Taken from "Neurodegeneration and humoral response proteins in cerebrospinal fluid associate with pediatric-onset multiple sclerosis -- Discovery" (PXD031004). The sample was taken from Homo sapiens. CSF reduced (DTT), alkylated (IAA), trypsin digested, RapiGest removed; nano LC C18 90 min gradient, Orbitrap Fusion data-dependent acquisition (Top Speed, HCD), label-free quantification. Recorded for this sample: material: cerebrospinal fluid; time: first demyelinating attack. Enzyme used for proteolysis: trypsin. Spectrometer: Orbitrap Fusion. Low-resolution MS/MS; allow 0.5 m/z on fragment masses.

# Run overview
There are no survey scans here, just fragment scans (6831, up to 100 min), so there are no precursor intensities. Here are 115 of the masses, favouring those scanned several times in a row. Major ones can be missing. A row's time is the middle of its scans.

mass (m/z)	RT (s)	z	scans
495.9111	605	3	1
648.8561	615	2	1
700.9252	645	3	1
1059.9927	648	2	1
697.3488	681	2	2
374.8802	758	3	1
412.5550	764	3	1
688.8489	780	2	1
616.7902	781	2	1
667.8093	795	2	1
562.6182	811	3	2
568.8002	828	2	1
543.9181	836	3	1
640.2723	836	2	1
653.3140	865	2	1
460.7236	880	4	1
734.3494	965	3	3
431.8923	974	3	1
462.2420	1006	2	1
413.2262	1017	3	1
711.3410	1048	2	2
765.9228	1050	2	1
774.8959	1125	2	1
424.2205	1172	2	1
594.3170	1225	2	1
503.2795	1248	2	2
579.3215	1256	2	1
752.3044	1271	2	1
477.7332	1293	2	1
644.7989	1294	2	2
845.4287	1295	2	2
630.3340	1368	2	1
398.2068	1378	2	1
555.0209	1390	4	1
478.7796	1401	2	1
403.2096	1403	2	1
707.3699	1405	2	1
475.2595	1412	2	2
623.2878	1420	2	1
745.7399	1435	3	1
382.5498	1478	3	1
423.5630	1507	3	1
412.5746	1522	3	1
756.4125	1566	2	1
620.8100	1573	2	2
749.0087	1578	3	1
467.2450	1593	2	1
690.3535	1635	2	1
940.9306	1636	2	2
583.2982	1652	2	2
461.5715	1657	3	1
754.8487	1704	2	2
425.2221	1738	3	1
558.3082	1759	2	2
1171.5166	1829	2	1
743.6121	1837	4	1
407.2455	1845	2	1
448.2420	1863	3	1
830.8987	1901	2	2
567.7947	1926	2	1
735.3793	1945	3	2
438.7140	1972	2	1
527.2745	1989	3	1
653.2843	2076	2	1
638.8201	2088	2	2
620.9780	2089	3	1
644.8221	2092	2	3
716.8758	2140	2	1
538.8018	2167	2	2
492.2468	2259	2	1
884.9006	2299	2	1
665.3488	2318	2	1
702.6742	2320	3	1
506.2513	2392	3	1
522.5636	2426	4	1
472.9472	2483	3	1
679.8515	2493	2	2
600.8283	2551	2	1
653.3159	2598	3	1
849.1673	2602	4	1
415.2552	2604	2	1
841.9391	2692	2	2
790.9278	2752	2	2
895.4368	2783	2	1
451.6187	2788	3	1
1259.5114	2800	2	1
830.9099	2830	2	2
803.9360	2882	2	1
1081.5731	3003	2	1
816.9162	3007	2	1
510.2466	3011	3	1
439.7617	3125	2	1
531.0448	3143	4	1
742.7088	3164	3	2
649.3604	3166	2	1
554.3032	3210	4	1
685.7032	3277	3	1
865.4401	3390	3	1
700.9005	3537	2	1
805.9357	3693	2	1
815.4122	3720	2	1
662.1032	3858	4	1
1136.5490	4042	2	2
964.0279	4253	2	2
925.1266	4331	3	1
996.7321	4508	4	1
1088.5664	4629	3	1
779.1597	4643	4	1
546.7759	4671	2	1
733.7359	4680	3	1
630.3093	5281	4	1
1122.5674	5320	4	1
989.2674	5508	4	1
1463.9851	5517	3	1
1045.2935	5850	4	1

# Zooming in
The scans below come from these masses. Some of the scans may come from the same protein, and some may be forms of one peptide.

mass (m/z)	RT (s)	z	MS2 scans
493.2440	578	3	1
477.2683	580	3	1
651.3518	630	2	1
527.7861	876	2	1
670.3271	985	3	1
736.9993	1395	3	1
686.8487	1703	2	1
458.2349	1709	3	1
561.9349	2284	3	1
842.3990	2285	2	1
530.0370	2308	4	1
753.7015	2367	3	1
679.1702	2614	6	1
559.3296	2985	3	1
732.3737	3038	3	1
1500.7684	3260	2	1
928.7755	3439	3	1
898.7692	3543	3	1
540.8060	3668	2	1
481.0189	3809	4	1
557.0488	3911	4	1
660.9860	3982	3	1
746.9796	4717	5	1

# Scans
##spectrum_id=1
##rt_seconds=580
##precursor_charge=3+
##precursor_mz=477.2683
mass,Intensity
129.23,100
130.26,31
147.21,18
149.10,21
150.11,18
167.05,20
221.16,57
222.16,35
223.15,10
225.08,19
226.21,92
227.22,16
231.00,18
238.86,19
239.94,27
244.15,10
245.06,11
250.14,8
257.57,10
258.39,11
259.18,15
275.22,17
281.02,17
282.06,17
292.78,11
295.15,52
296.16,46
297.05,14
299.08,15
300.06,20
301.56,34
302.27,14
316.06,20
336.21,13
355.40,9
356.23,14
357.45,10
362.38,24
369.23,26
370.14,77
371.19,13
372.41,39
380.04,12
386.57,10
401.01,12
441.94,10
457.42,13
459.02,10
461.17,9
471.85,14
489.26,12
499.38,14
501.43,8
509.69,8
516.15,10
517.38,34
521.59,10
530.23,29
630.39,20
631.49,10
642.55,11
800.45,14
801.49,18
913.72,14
Proposed peptide: GGKHHLGLEEPKK (99%)
Protein: Insulin-like growth factor-binding protein 2 (IGFBP2, P18065)
Peak labels: 129.23 y1-H2O; 226.21 b3-NH3; 372.41 y3 or y6++; 517.38 b5; 630.39 y5 or b6; 147.21 y1; 275.22 y2; 259.18 b5++; 499.38 b5-H2O; 800.45 y7 or b8; 913.72 y8; 457.42 y8++; 401.01 y7++ or b8++; 642.55 b12++; 501.43 y4

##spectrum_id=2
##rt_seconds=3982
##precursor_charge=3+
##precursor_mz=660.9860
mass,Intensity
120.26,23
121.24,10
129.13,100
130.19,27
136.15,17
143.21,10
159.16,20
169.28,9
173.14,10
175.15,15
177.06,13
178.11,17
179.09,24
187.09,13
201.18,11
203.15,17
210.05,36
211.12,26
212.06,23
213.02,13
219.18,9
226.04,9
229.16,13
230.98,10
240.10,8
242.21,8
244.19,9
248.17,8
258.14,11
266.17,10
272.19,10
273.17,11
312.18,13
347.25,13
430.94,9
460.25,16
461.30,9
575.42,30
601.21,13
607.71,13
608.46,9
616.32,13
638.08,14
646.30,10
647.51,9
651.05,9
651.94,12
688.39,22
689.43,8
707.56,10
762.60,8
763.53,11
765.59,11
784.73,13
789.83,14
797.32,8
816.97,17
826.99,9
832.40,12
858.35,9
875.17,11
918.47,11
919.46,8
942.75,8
Proposed peptide: IDTIAADESFTELDLGDR (90%)
Protein: Ephrin type-A receptor 5 (EPHA5, P54756)
Peak labels: 575.42 y5; 688.39 y6; 460.25 y4; 175.15 y1; 229.16 b2; 347.25 y3; 312.18 b3-H2O; 918.47 y8; 201.18 a2; 273.17 y2-NH3; 272.19 y2-H2O; 689.43 y6 isotope

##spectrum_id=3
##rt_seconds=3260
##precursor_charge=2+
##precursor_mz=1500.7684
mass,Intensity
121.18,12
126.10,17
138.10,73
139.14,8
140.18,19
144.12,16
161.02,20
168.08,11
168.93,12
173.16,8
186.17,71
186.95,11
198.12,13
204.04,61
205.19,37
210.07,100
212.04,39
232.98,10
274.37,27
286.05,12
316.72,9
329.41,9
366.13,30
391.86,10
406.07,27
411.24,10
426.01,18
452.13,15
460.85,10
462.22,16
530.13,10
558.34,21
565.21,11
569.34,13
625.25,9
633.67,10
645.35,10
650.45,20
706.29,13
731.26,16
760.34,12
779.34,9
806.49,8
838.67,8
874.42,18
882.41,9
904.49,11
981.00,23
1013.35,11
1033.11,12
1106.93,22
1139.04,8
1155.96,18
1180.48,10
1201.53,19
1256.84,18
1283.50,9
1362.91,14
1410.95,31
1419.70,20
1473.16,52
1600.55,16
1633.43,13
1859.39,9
Proposed peptide: YNPNPDQSVSVTVTTNQAAPSSIALVQAK (90%)
Protein: Ephrin type-A receptor 4 (EPHA4, P54764)
Peak labels: 558.34 y5; 1201.53 b11; 1256.84 y25++; 569.34 b5-NH3; 1013.35 y10; 1283.50 y13

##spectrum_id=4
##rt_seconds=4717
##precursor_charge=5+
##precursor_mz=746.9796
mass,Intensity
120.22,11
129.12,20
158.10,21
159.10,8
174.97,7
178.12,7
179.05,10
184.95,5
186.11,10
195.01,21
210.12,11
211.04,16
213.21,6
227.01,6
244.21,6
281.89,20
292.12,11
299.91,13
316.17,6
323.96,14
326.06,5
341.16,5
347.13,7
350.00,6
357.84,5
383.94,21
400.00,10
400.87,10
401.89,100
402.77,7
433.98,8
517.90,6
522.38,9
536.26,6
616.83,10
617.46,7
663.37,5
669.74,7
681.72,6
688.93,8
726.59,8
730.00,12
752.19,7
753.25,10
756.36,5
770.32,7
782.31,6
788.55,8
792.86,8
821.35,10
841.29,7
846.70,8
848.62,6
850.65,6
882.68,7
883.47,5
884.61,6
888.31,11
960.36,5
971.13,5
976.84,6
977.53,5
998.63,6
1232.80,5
Proposed peptide: NAFDDLKSLEELNLSHNNLMSLPHDLFTPLHR (90%)
Protein: Leucine-rich repeat-containing protein 4B (LRRC4B, Q9NT99)
Peak labels: 158.10 a2 or y1-NH3; 120.22 imm(F); 616.83 y10++; 186.11 b2; 522.38 y4; 770.32 y6; 174.97 y1; 213.21 y3++; 998.63 y8; 316.17 b3-NH3; 1232.80 y10

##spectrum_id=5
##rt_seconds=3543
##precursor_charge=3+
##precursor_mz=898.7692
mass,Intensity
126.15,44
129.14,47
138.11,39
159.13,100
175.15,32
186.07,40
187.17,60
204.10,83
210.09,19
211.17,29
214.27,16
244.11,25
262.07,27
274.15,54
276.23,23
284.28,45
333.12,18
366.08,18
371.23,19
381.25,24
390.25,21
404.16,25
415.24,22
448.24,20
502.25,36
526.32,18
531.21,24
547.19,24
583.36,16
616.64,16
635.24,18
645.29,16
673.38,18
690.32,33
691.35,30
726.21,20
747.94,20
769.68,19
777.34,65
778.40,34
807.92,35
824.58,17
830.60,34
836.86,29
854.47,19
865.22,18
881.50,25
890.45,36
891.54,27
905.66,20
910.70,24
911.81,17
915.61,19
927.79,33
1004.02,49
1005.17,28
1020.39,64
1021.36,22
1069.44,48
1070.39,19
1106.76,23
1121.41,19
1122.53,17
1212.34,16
Proposed peptide: SVSPWMSVLSEEKLSEQETEAAEK (99%)
Protein: Neuronal vesicle trafficking-associated protein 1 (NSG1, P42857)
Peak labels: 159.13 imm(W); 777.34 y7; 187.17 b2; 274.15 b3; 1004.02 y18++; 1069.44 y19++; 129.14 y1-H2O; 807.92 y21+++; 778.40 y7 isotope; 836.86 y22+++; 547.19 y5; 276.23 y2; 905.66 y8; 854.47 y15++; 1121.41 y10; 371.23 b4; 1122.53 y10 isotope

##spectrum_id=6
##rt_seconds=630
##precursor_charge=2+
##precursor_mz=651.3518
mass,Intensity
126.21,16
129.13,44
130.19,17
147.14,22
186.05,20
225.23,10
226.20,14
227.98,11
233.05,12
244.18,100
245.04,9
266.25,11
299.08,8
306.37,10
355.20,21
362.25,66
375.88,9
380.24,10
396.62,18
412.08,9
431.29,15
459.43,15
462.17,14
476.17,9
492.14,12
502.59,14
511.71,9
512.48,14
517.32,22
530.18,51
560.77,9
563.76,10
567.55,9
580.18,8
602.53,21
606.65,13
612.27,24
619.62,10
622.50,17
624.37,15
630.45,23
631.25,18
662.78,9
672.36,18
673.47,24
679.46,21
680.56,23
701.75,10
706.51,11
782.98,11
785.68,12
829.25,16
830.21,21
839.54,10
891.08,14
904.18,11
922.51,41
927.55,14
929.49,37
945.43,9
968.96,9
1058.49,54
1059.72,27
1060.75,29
Proposed peptide: GGKHHLGLEEPK (99%)
Protein: Insulin-like growth factor-binding protein 2 (IGFBP2, P18065)
Peak labels: 244.18 y2; 362.25 b4-H2O; 1058.49 b10; 530.18 y9++ or b10++; 129.13 y1-H2O; 922.51 y8; 929.49 b9; 612.27 b6-H2O; 630.45 b6; 147.14 y1; 517.32 b5; 355.20 y3-H2O; 672.36 y6; 226.20 y2-H2O or b3-NH3; 225.23 b3-H2O; 380.24 b4

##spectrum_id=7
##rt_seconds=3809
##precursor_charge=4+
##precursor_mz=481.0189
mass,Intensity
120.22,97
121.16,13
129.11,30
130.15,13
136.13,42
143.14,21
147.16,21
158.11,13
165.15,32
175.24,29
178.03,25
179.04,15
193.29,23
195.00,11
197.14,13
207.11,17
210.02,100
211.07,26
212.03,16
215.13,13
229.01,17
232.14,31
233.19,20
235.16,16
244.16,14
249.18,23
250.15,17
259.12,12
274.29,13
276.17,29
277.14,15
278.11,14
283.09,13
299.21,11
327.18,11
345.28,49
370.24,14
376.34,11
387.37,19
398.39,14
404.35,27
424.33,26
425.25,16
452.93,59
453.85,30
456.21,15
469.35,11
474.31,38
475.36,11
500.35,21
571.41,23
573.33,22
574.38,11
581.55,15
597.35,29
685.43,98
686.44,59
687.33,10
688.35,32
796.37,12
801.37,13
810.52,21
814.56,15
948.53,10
Proposed peptide: KQIVAGVNYFLDVELGR (99%)
Protein: Cystatin-C (CST3, P01034)
Peak labels: 120.22 imm(F); 345.28 y3; 136.13 imm(Y); 474.31 y4; 688.35 y6; 232.14 y2; 129.11 b2++; 175.24 y1; 597.35 b6; 573.33 y5; 810.52 b8; 235.16 b4++; 456.21 y4-H2O; 370.24 b3; 215.13 y2-NH3; 801.37 y7; 158.11 y1-NH3; 475.36 y4 isotope; 299.21 b6++; 469.35 b4; 327.18 y3-H2O; 948.53 y8

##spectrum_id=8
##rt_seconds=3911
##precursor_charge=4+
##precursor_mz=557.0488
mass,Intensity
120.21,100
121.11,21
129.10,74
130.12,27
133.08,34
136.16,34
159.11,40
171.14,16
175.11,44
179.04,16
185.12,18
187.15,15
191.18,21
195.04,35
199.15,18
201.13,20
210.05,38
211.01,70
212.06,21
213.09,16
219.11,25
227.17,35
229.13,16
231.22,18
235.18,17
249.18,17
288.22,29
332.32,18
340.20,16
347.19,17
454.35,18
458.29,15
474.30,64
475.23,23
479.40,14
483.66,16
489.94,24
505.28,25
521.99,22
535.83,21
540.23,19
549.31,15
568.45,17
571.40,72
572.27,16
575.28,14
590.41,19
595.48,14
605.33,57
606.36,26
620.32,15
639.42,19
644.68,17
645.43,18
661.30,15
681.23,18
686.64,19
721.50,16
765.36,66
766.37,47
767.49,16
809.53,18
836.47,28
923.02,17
Proposed peptide: VRKALPELYAFTAC[Carbamidomethyl]MWLR (99%)
Protein: Neuronal pentraxin receptor (NPTXR, O95502)
Peak labels: 120.21 imm(F); 571.40 b10++; 765.36 y5; 474.30 y3; 605.33 y4; 175.11 y1; 159.11 imm(W); 136.16 imm(Y); 288.22 y2; 836.47 y6; 606.36 y4 isotope; 475.23 y3 isotope; 535.83 b9++; 454.35 b8++; 568.45 b5

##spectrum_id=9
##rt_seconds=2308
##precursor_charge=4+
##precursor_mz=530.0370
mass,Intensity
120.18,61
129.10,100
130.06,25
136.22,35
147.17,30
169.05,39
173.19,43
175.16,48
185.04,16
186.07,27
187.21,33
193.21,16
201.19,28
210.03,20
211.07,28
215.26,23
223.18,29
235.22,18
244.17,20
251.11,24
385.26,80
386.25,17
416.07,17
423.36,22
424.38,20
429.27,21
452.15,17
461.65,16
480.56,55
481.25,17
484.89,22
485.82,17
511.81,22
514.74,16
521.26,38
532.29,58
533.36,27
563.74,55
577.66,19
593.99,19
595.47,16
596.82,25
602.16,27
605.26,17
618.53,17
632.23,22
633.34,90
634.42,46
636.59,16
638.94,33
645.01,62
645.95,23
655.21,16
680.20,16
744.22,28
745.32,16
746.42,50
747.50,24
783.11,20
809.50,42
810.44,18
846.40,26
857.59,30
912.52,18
Proposed peptide: GQKDNRPGDKFQLTFPLR (99%)
Protein: Neuronal pentraxin-1 (NPTX1, Q15818)
Peak labels: 633.34 y5; 385.26 y3; 645.01 y16+++; 120.18 imm(F); 532.29 y4; 563.74 y14+++; 746.42 y6; 175.16 y1; 634.42 y5 isotope; 169.05 b2-NH3; 533.36 y4 isotope; 186.07 b2; 747.50 y6 isotope; 215.26 b4++; 484.89 b9++; 429.27 b4; 386.25 y3 isotope; 193.21 y3++

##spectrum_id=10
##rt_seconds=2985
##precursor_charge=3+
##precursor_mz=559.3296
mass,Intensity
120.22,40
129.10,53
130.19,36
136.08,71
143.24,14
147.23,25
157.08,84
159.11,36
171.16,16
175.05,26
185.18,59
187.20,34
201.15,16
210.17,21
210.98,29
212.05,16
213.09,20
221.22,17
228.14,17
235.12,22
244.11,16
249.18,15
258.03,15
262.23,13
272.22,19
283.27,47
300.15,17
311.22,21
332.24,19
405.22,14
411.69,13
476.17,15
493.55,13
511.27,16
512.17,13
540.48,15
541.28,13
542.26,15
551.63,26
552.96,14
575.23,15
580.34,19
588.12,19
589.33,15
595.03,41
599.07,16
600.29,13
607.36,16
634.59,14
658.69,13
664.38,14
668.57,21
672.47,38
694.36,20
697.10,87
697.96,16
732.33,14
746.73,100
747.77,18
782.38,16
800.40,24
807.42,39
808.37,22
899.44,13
Proposed peptide: LAVGFSTTVKDGILVR (99%)
Protein: Neurexin-3 (NRXN3, Q9Y4C0)
Peak labels: 746.73 y14++; 697.10 y13++; 157.08 a2 or y1-H2O; 185.18 b2; 595.03 y11++; 120.22 imm(F); 672.47 y6; 175.05 y1; 551.63 y10++ or b11-H2O++; 800.40 y7; 668.57 y12++; 575.23 b6; 899.44 y8

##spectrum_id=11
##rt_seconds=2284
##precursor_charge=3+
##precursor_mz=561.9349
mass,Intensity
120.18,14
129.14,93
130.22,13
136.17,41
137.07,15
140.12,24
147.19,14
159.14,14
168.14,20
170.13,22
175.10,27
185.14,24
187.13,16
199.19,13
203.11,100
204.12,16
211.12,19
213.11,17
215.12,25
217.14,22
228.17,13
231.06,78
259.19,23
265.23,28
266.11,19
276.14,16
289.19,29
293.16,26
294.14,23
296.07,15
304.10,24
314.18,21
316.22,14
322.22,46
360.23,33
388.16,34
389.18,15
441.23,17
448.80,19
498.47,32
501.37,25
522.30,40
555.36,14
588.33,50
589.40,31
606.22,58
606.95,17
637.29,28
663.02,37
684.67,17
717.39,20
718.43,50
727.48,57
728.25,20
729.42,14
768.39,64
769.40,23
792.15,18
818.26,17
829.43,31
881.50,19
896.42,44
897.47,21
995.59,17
Proposed peptide: TEEISEVKMDAEFR (99%)
Protein: Amyloid-beta precursor protein (APP, P05067)
Peak labels: 203.11 a2; 231.06 b2; 768.39 y6; 606.22 y10++; 727.48 y12++; 322.22 y2; 896.42 y7; 522.30 y4; 663.02 y11++; 360.23 b3; 498.47 y8++; 637.29 y5; 175.10 y1; 769.40 y6 isotope; 897.47 y7 isotope; 448.80 y7++; 792.15 y13++; 995.59 y8; 213.11 b2-H2O; 120.18 imm(F)

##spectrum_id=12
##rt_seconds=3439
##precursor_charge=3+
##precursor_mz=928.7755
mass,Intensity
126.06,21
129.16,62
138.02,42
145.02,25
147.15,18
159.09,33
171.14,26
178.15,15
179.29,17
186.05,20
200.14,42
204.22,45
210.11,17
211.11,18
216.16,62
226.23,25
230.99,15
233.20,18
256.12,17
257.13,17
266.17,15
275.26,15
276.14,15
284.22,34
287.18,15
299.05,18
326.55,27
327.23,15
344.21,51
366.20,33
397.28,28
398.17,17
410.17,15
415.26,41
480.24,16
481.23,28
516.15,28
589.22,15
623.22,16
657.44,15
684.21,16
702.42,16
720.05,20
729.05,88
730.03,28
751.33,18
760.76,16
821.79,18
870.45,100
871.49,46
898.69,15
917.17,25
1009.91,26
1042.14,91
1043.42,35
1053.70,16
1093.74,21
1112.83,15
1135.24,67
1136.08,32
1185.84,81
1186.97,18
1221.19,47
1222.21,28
Proposed peptide: SGAQATWTELPWPHEKVDGALCMEK (99%)
Protein: Hemopexin (HPX, P02790)
Peak labels: 870.45 y15++; 1042.14 y18++; 729.05 y13++; 1185.84 y20++; 1135.24 y19++; 216.16 b3; 129.16 y1-H2O; 344.21 b4; 1221.19 y21++; 204.22 y3++; 415.26 b5; 159.09 imm(W); 516.15 b6; 397.28 b5-H2O; 145.02 b2; 720.05 y13-H2O++; 147.15 y1; 821.79 y14++; 751.33 y7; 702.42 b7; 623.22 y5; 276.14 y2; 327.23 b4-NH3

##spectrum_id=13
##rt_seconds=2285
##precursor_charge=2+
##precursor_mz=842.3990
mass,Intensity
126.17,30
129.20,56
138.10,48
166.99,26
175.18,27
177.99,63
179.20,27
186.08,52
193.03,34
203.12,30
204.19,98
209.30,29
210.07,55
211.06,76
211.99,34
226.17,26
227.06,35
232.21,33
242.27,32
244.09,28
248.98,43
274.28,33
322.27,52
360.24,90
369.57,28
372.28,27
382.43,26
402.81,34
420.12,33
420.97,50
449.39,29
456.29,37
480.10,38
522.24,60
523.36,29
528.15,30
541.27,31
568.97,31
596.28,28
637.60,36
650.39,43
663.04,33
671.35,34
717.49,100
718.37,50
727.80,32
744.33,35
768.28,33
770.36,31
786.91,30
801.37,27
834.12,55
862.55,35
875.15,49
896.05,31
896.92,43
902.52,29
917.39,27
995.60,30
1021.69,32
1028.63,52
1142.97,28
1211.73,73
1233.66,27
Same neutral mass as scan 11, at another charge and at about the same time. Recurring here: that scan's y1, y2, y4, y5, y6, y8, y11++ and y12++.
Proposed peptide: TEEISEVKMDAEFR (99%)
Protein: Amyloid-beta precursor protein (APP, P05067)
Peak labels: 360.24 b3; 1211.73 y10; 522.24 y4; 322.27 y2; 637.60 y5; 671.35 b6-H2O; 768.28 y6; 663.04 y11++; 727.80 y12++; 995.60 y8; 203.12 a2; 175.18 y1; 1233.66 b11

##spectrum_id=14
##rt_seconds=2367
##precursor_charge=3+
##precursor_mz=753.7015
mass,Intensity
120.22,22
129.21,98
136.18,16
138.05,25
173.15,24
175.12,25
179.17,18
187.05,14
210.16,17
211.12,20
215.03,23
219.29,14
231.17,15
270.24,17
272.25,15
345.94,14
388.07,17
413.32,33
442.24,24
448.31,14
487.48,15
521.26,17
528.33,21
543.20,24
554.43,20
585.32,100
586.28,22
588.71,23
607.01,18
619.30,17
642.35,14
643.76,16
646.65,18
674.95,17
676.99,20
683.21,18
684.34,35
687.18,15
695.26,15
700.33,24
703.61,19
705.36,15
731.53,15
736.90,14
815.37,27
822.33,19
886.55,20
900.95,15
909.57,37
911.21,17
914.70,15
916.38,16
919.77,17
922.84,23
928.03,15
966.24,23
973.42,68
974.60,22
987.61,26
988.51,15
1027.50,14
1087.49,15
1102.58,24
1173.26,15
Proposed peptide: SLKLTVDDDVAEGTMVGDHTR (99%)
Protein: Neurexin-3 (NRXN3, Q9Y4C0)
Peak labels: 585.32 y5; 973.42 y9; 909.57 y17++; 684.34 y6; 413.32 y3; 815.37 y7; 987.61 b9; 175.12 y1; 1102.58 y10; 442.24 b4; 173.15 a2; 966.24 y18++; 586.28 y5 isotope; 974.60 y9 isotope; 528.33 y4; 916.38 y8; 643.76 b12++; 487.48 y9++; 272.25 b5++; 687.18 y19+++; 988.51 b9 isotope; 642.35 b6

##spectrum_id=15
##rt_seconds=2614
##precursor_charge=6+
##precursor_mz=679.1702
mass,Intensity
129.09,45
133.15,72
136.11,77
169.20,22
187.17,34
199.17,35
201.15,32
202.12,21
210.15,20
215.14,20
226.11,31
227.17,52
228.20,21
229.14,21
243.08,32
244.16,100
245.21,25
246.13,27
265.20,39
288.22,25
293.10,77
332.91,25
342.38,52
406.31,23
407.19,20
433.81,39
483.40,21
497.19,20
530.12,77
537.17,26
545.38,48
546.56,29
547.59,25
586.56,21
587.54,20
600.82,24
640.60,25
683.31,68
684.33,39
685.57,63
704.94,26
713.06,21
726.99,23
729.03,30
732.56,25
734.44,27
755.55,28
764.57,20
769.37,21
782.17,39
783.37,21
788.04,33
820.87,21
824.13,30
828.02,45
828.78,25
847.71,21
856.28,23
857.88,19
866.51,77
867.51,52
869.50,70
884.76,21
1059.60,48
Proposed peptide: DQYELLC[Carbamidomethyl]LDNTRKPVDEYKDC[Carbamidomethyl]HLAQVPSHTVVAR (90%)
Protein: Serotransferrin (TF, P02787)
Peak labels: 244.16 b2; 136.11 imm(Y); 866.51 y8; 867.51 y8 isotope; 545.38 y5; 433.81 y8++; 788.04 y14++; 226.11 b2-H2O; 734.44 a6; 246.13 y2; 769.37 y7; 483.40 y9++

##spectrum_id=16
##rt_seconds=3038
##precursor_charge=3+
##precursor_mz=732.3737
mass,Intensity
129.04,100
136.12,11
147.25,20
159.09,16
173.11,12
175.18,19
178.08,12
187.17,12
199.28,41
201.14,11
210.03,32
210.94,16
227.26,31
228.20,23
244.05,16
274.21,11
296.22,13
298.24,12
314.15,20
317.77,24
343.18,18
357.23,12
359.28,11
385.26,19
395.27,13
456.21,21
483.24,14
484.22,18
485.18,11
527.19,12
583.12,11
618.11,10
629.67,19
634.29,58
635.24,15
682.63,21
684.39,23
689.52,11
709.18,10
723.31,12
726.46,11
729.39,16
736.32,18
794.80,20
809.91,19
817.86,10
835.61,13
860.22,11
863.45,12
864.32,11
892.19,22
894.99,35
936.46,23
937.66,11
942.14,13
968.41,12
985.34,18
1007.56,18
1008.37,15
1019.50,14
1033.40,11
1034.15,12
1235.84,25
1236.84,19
Proposed peptide: LLSVGGEAFSGGTSTFTVTAHR (99%)
Protein: Transmembrane protein 25 (TMEM25, Q86YD3)
Peak labels: 199.28 a2; 227.26 b2; 684.39 y6; 892.19 y18++; 314.15 b3; 175.18 y1; 985.34 y20++; 484.22 y4; 1019.50 y9; 296.22 b3-H2O; 395.27 b4-H2O; 527.19 b6; 863.45 y17++; 618.11 y12++

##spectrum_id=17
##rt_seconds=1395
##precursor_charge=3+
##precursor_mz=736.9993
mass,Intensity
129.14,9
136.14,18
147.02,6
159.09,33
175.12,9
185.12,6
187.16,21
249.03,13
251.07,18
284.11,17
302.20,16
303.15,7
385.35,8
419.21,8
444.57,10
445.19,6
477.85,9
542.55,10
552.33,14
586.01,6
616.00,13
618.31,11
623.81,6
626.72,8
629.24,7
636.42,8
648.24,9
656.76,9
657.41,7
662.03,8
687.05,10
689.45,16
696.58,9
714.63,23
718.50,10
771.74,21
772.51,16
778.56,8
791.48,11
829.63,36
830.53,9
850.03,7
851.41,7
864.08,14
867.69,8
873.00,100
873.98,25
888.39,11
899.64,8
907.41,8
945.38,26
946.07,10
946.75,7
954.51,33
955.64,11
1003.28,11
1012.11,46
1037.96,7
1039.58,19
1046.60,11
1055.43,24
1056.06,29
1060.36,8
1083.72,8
Proposed peptide: VSDYSDDDTQEHKAQAMLR (99%)
Protein: V-set and transmembrane domain-containing protein 2B (VSTM2B, A6NLU5)
Peak labels: 873.00 y15++; 1012.11 y17++; 829.63 y14++; 954.51 y8 or y16++; 159.09 a2; 1055.43 y18++; 714.63 y12++; 187.16 b2; 136.14 imm(Y); 284.11 b3-H2O; 302.20 b3; 689.45 y6; 864.08 y15-H2O++; 552.33 b5; 1046.60 y18-H2O++; 618.31 y5; 542.55 y9++; 175.12 y1; 656.76 y11++; 477.85 y8++; 1083.72 y9; 419.21 y3; 851.41 b15-H2O++

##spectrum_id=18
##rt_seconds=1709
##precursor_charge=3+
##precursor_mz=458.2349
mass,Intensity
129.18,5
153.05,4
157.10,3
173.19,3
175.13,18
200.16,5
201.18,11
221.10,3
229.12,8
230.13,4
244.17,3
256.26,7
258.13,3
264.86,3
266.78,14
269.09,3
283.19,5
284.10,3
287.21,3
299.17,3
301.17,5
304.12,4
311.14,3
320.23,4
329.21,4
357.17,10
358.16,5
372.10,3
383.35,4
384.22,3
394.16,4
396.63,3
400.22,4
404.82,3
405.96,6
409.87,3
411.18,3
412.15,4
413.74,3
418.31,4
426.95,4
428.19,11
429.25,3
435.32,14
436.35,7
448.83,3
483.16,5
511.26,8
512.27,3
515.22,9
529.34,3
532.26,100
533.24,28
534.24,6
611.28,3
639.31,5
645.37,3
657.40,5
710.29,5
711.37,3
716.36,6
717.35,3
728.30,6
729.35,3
Proposed peptide: VEQATQAIPMER (99%)
Protein: Amyloid beta precursor like protein 1 (APLP1, P51693)
Peak labels: 532.26 y4; 533.24 y4 isotope; 175.13 y1; 266.78 y4++; 435.32 y3; 428.19 b4; 201.18 a2; 357.17 b3; 515.22 y4-NH3; 229.12 b2; 511.26 b5-H2O; 716.36 y6; 728.30 b7; 657.40 b6; 304.12 y2; 729.35 b7 isotope; 429.25 b4 isotope; 717.35 y6 isotope; 529.34 b5; 411.18 b4-NH3; 645.37 y5

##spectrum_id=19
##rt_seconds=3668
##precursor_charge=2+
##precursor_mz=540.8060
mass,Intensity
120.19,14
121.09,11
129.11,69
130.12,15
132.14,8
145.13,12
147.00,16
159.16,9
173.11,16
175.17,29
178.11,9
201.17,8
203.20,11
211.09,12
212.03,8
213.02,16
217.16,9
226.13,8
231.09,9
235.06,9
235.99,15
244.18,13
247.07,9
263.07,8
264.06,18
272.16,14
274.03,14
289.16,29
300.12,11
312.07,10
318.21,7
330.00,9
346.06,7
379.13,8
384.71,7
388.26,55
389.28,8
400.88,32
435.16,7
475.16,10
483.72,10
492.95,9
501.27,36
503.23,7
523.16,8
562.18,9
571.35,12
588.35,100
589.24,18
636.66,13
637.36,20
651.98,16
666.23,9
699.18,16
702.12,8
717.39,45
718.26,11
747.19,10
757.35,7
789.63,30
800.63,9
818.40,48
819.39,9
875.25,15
Proposed peptide: no confident match

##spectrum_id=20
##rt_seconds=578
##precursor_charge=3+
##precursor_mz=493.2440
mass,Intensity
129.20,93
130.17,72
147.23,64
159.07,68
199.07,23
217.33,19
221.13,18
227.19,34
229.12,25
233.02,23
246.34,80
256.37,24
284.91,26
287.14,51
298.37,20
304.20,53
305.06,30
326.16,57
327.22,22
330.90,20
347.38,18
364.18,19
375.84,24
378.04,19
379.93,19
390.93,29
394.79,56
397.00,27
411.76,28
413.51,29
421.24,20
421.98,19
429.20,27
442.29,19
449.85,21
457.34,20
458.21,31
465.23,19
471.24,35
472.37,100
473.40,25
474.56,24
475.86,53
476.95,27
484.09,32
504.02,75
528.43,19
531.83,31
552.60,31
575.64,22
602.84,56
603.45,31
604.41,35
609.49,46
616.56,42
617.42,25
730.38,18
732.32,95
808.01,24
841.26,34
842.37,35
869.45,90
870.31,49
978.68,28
Proposed peptide: FRPSDEHHPEVK (90%)
Protein: Phospholysine phosphohistidine inorganic pyrophosphate phosphatase (LHPP, Q9H008)
Peak labels: 472.37 y4; 732.32 b6; 129.20 y1-H2O; 869.45 b7; 246.34 y2; 504.02 b8++; 147.23 y1; 304.20 b2; 870.31 b7 isotope; 609.49 y5; 603.45 b5; 552.60 b9++; 411.76 b10+++; 473.40 y4 isotope

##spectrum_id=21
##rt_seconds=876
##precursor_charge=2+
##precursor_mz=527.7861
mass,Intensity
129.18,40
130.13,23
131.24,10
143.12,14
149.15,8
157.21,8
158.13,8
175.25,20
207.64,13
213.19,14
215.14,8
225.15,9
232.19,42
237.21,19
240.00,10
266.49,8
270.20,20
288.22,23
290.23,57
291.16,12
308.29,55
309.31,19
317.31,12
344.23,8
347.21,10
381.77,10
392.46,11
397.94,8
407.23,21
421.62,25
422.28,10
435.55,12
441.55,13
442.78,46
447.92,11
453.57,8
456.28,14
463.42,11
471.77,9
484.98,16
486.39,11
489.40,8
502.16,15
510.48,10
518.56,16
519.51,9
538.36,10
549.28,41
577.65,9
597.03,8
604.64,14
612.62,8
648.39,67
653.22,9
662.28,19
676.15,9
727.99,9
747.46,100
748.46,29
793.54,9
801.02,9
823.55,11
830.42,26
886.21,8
Proposed peptide: GLHVVTTDGR (99%)
Protein: VPS10 domain-containing receptor SorCS3 (SORCS3, Q9UPU3)
Peak labels: 747.46 y7; 648.39 y6; 290.23 b3-H2O; 308.29 b3; 442.78 y8++; 232.19 y2; 549.28 y5; 748.46 y7 isotope; 407.23 b4; 175.25 y1; 143.12 a2; 823.55 b8; 347.21 y3; 158.13 y1-NH3; 215.14 y2-NH3; 157.21 y1-H2O

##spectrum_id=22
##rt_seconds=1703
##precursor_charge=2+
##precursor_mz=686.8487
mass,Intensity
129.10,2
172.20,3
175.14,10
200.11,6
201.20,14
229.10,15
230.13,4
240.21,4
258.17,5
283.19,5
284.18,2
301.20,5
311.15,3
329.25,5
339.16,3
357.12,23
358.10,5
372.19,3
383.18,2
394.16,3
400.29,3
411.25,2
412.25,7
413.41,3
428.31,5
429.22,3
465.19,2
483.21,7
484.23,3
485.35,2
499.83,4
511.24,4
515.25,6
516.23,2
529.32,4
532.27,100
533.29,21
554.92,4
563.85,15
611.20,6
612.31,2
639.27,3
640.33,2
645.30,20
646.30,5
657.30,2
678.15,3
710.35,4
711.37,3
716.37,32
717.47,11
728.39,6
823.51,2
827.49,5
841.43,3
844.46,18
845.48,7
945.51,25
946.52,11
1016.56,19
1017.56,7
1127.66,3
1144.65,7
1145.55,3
The same neutral mass as scan 18, at another charge and at about the same time. The peaks in common include that scan's b4, b5, b6, b7, y1, y4, y5 and y6.
Proposed peptide: VEQATQAIPMER (99%)
Protein: Amyloid beta precursor like protein 1 (APLP1, P51693)
Peak labels: 532.27 y4; 716.37 y6; 945.51 y8; 357.12 b3; 533.29 y4 isotope; 645.30 y5; 1016.56 y9; 844.46 y7; 563.85 y10-H2O++; 229.10 b2; 201.20 a2; 946.52 y8 isotope; 717.47 y6 isotope; 175.14 y1; 845.48 y7 isotope; 1017.56 y9 isotope; 1144.65 y10; 728.39 b7; 515.25 y4-NH3; 646.30 y5 isotope; 827.49 y7-NH3; 329.25 a3; 358.10 b3 isotope; 428.31 b4; 529.32 b5; 511.24 b5-H2O; 710.35 b7-H2O; 1127.66 y10-NH3; 841.43 b8; 400.29 a4; 339.16 b3-H2O; 1145.55 y10 isotope; 639.27 b6-H2O; 823.51 b8-H2O; 516.23 y4-NH3 isotope; 411.25 b4-NH3; 657.30 b6

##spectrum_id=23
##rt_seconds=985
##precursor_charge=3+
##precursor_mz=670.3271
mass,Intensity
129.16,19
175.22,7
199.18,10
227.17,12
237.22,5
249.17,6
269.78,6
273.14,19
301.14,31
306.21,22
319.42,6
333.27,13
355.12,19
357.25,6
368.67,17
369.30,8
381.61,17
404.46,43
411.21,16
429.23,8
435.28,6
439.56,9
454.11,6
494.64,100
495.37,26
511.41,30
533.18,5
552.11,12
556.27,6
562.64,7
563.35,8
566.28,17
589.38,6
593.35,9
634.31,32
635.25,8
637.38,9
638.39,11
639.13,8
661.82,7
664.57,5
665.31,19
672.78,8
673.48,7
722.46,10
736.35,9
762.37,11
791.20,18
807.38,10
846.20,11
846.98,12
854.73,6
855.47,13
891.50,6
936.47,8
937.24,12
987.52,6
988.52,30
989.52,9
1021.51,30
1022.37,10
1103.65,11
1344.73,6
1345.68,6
Proposed peptide: HYQHVAAVDPEKAQQ[Deamidated]MR (90%); else HYQHVAAVDPEKAQ[Deamidated]QMR (10%)
The fragments leave the site open.
Protein: Amyloid beta precursor like protein 1 (APLP1, P51693)
Peak labels (best match): 494.64 y8++; 404.46 b7++; 634.31 y5; 301.14 b2; 988.52 y8; 511.41 b9++; 1021.51 b9; 306.21 y2; 665.31 b5; 273.14 a2; 791.20 y14++; 368.67 b6++ or y9+++; 566.28 b4; 411.21 b3-H2O; 333.27 b5++; 552.11 y9++; 762.37 y6; 1103.65 y9; 1022.37 b9 isotope; 807.38 b7; 722.46 y13++; 637.38 y11++ or a5; 736.35 b6; 989.52 y8 isotope; 936.47 y16++; 635.25 y5 isotope; 429.23 b3; 563.35 y4; 672.78 y12++; 175.22 y1; 891.50 y7; 435.28 y3; 1344.73 y12

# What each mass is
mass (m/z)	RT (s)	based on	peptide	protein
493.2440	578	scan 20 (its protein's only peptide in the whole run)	FRPSDEHHPEVK	LHPP (rests on one peptide)
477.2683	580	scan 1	GGKHHLGLEEPKK	IGFBP2
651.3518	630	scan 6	GGKHHLGLEEPK	IGFBP2
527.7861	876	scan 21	GLHVVTTDGR	SORCS3
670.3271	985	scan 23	HYQHVAAVDPEKAQQ[Deamidated]MR (site uncertain)	APLP1
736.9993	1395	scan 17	VSDYSDDDTQEHKAQAMLR	VSTM2B
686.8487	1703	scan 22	VEQATQAIPMER	APLP1
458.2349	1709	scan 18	VEQATQAIPMER	APLP1
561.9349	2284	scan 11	TEEISEVKMDAEFR	APP
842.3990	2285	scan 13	TEEISEVKMDAEFR	APP
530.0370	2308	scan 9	GQKDNRPGDKFQLTFPLR	NPTX1
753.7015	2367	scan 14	SLKLTVDDDVAEGTMVGDHTR	NRXN3
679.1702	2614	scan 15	DQYELLC[Carbamidomethyl]LDNTRKPVDEYKDC[Carbamidomethyl]HLAQVPSHTVVAR	TF
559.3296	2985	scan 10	LAVGFSTTVKDGILVR	NRXN3
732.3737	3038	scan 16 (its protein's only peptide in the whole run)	LLSVGGEAFSGGTSTFTVTAHR	TMEM25 (rests on one peptide)
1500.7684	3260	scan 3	YNPNPDQSVSVTVTTNQAAPSSIALVQAK	EPHA4
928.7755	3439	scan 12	SGAQATWTELPWPHEKVDGALCMEK	HPX
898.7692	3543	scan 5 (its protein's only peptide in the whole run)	SVSPWMSVLSEEKLSEQETEAAEK	NSG1 (rests on one peptide)
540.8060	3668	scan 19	not assigned	-
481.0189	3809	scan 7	KQIVAGVNYFLDVELGR	CST3
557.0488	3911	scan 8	VRKALPELYAFTAC[Carbamidomethyl]MWLR	NPTXR
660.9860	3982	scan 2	IDTIAADESFTELDLGDR	EPHA5
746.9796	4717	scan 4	NAFDDLKSLEELNLSHNNLMSLPHDLFTPLHR	LRRC4B

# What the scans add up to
- Scans 1 and 6: 2 peptides of Insulin-like growth factor-binding protein 2 (IGFBP2, P18065). These scans cover residues 205-217 of its 325 residues.
- Scans 10 and 14: 2 peptides of Neurexin-3 (NRXN3, Q9Y4C0). These scans cover residues 787-807 and 1118-1133 of its 1643 residues.
- Scans 18, 22 and 23: 2 peptides of Amyloid beta precursor like protein 1 (APLP1, P51693). These scans cover residues 107-118 and 430-446 of its 650 residues.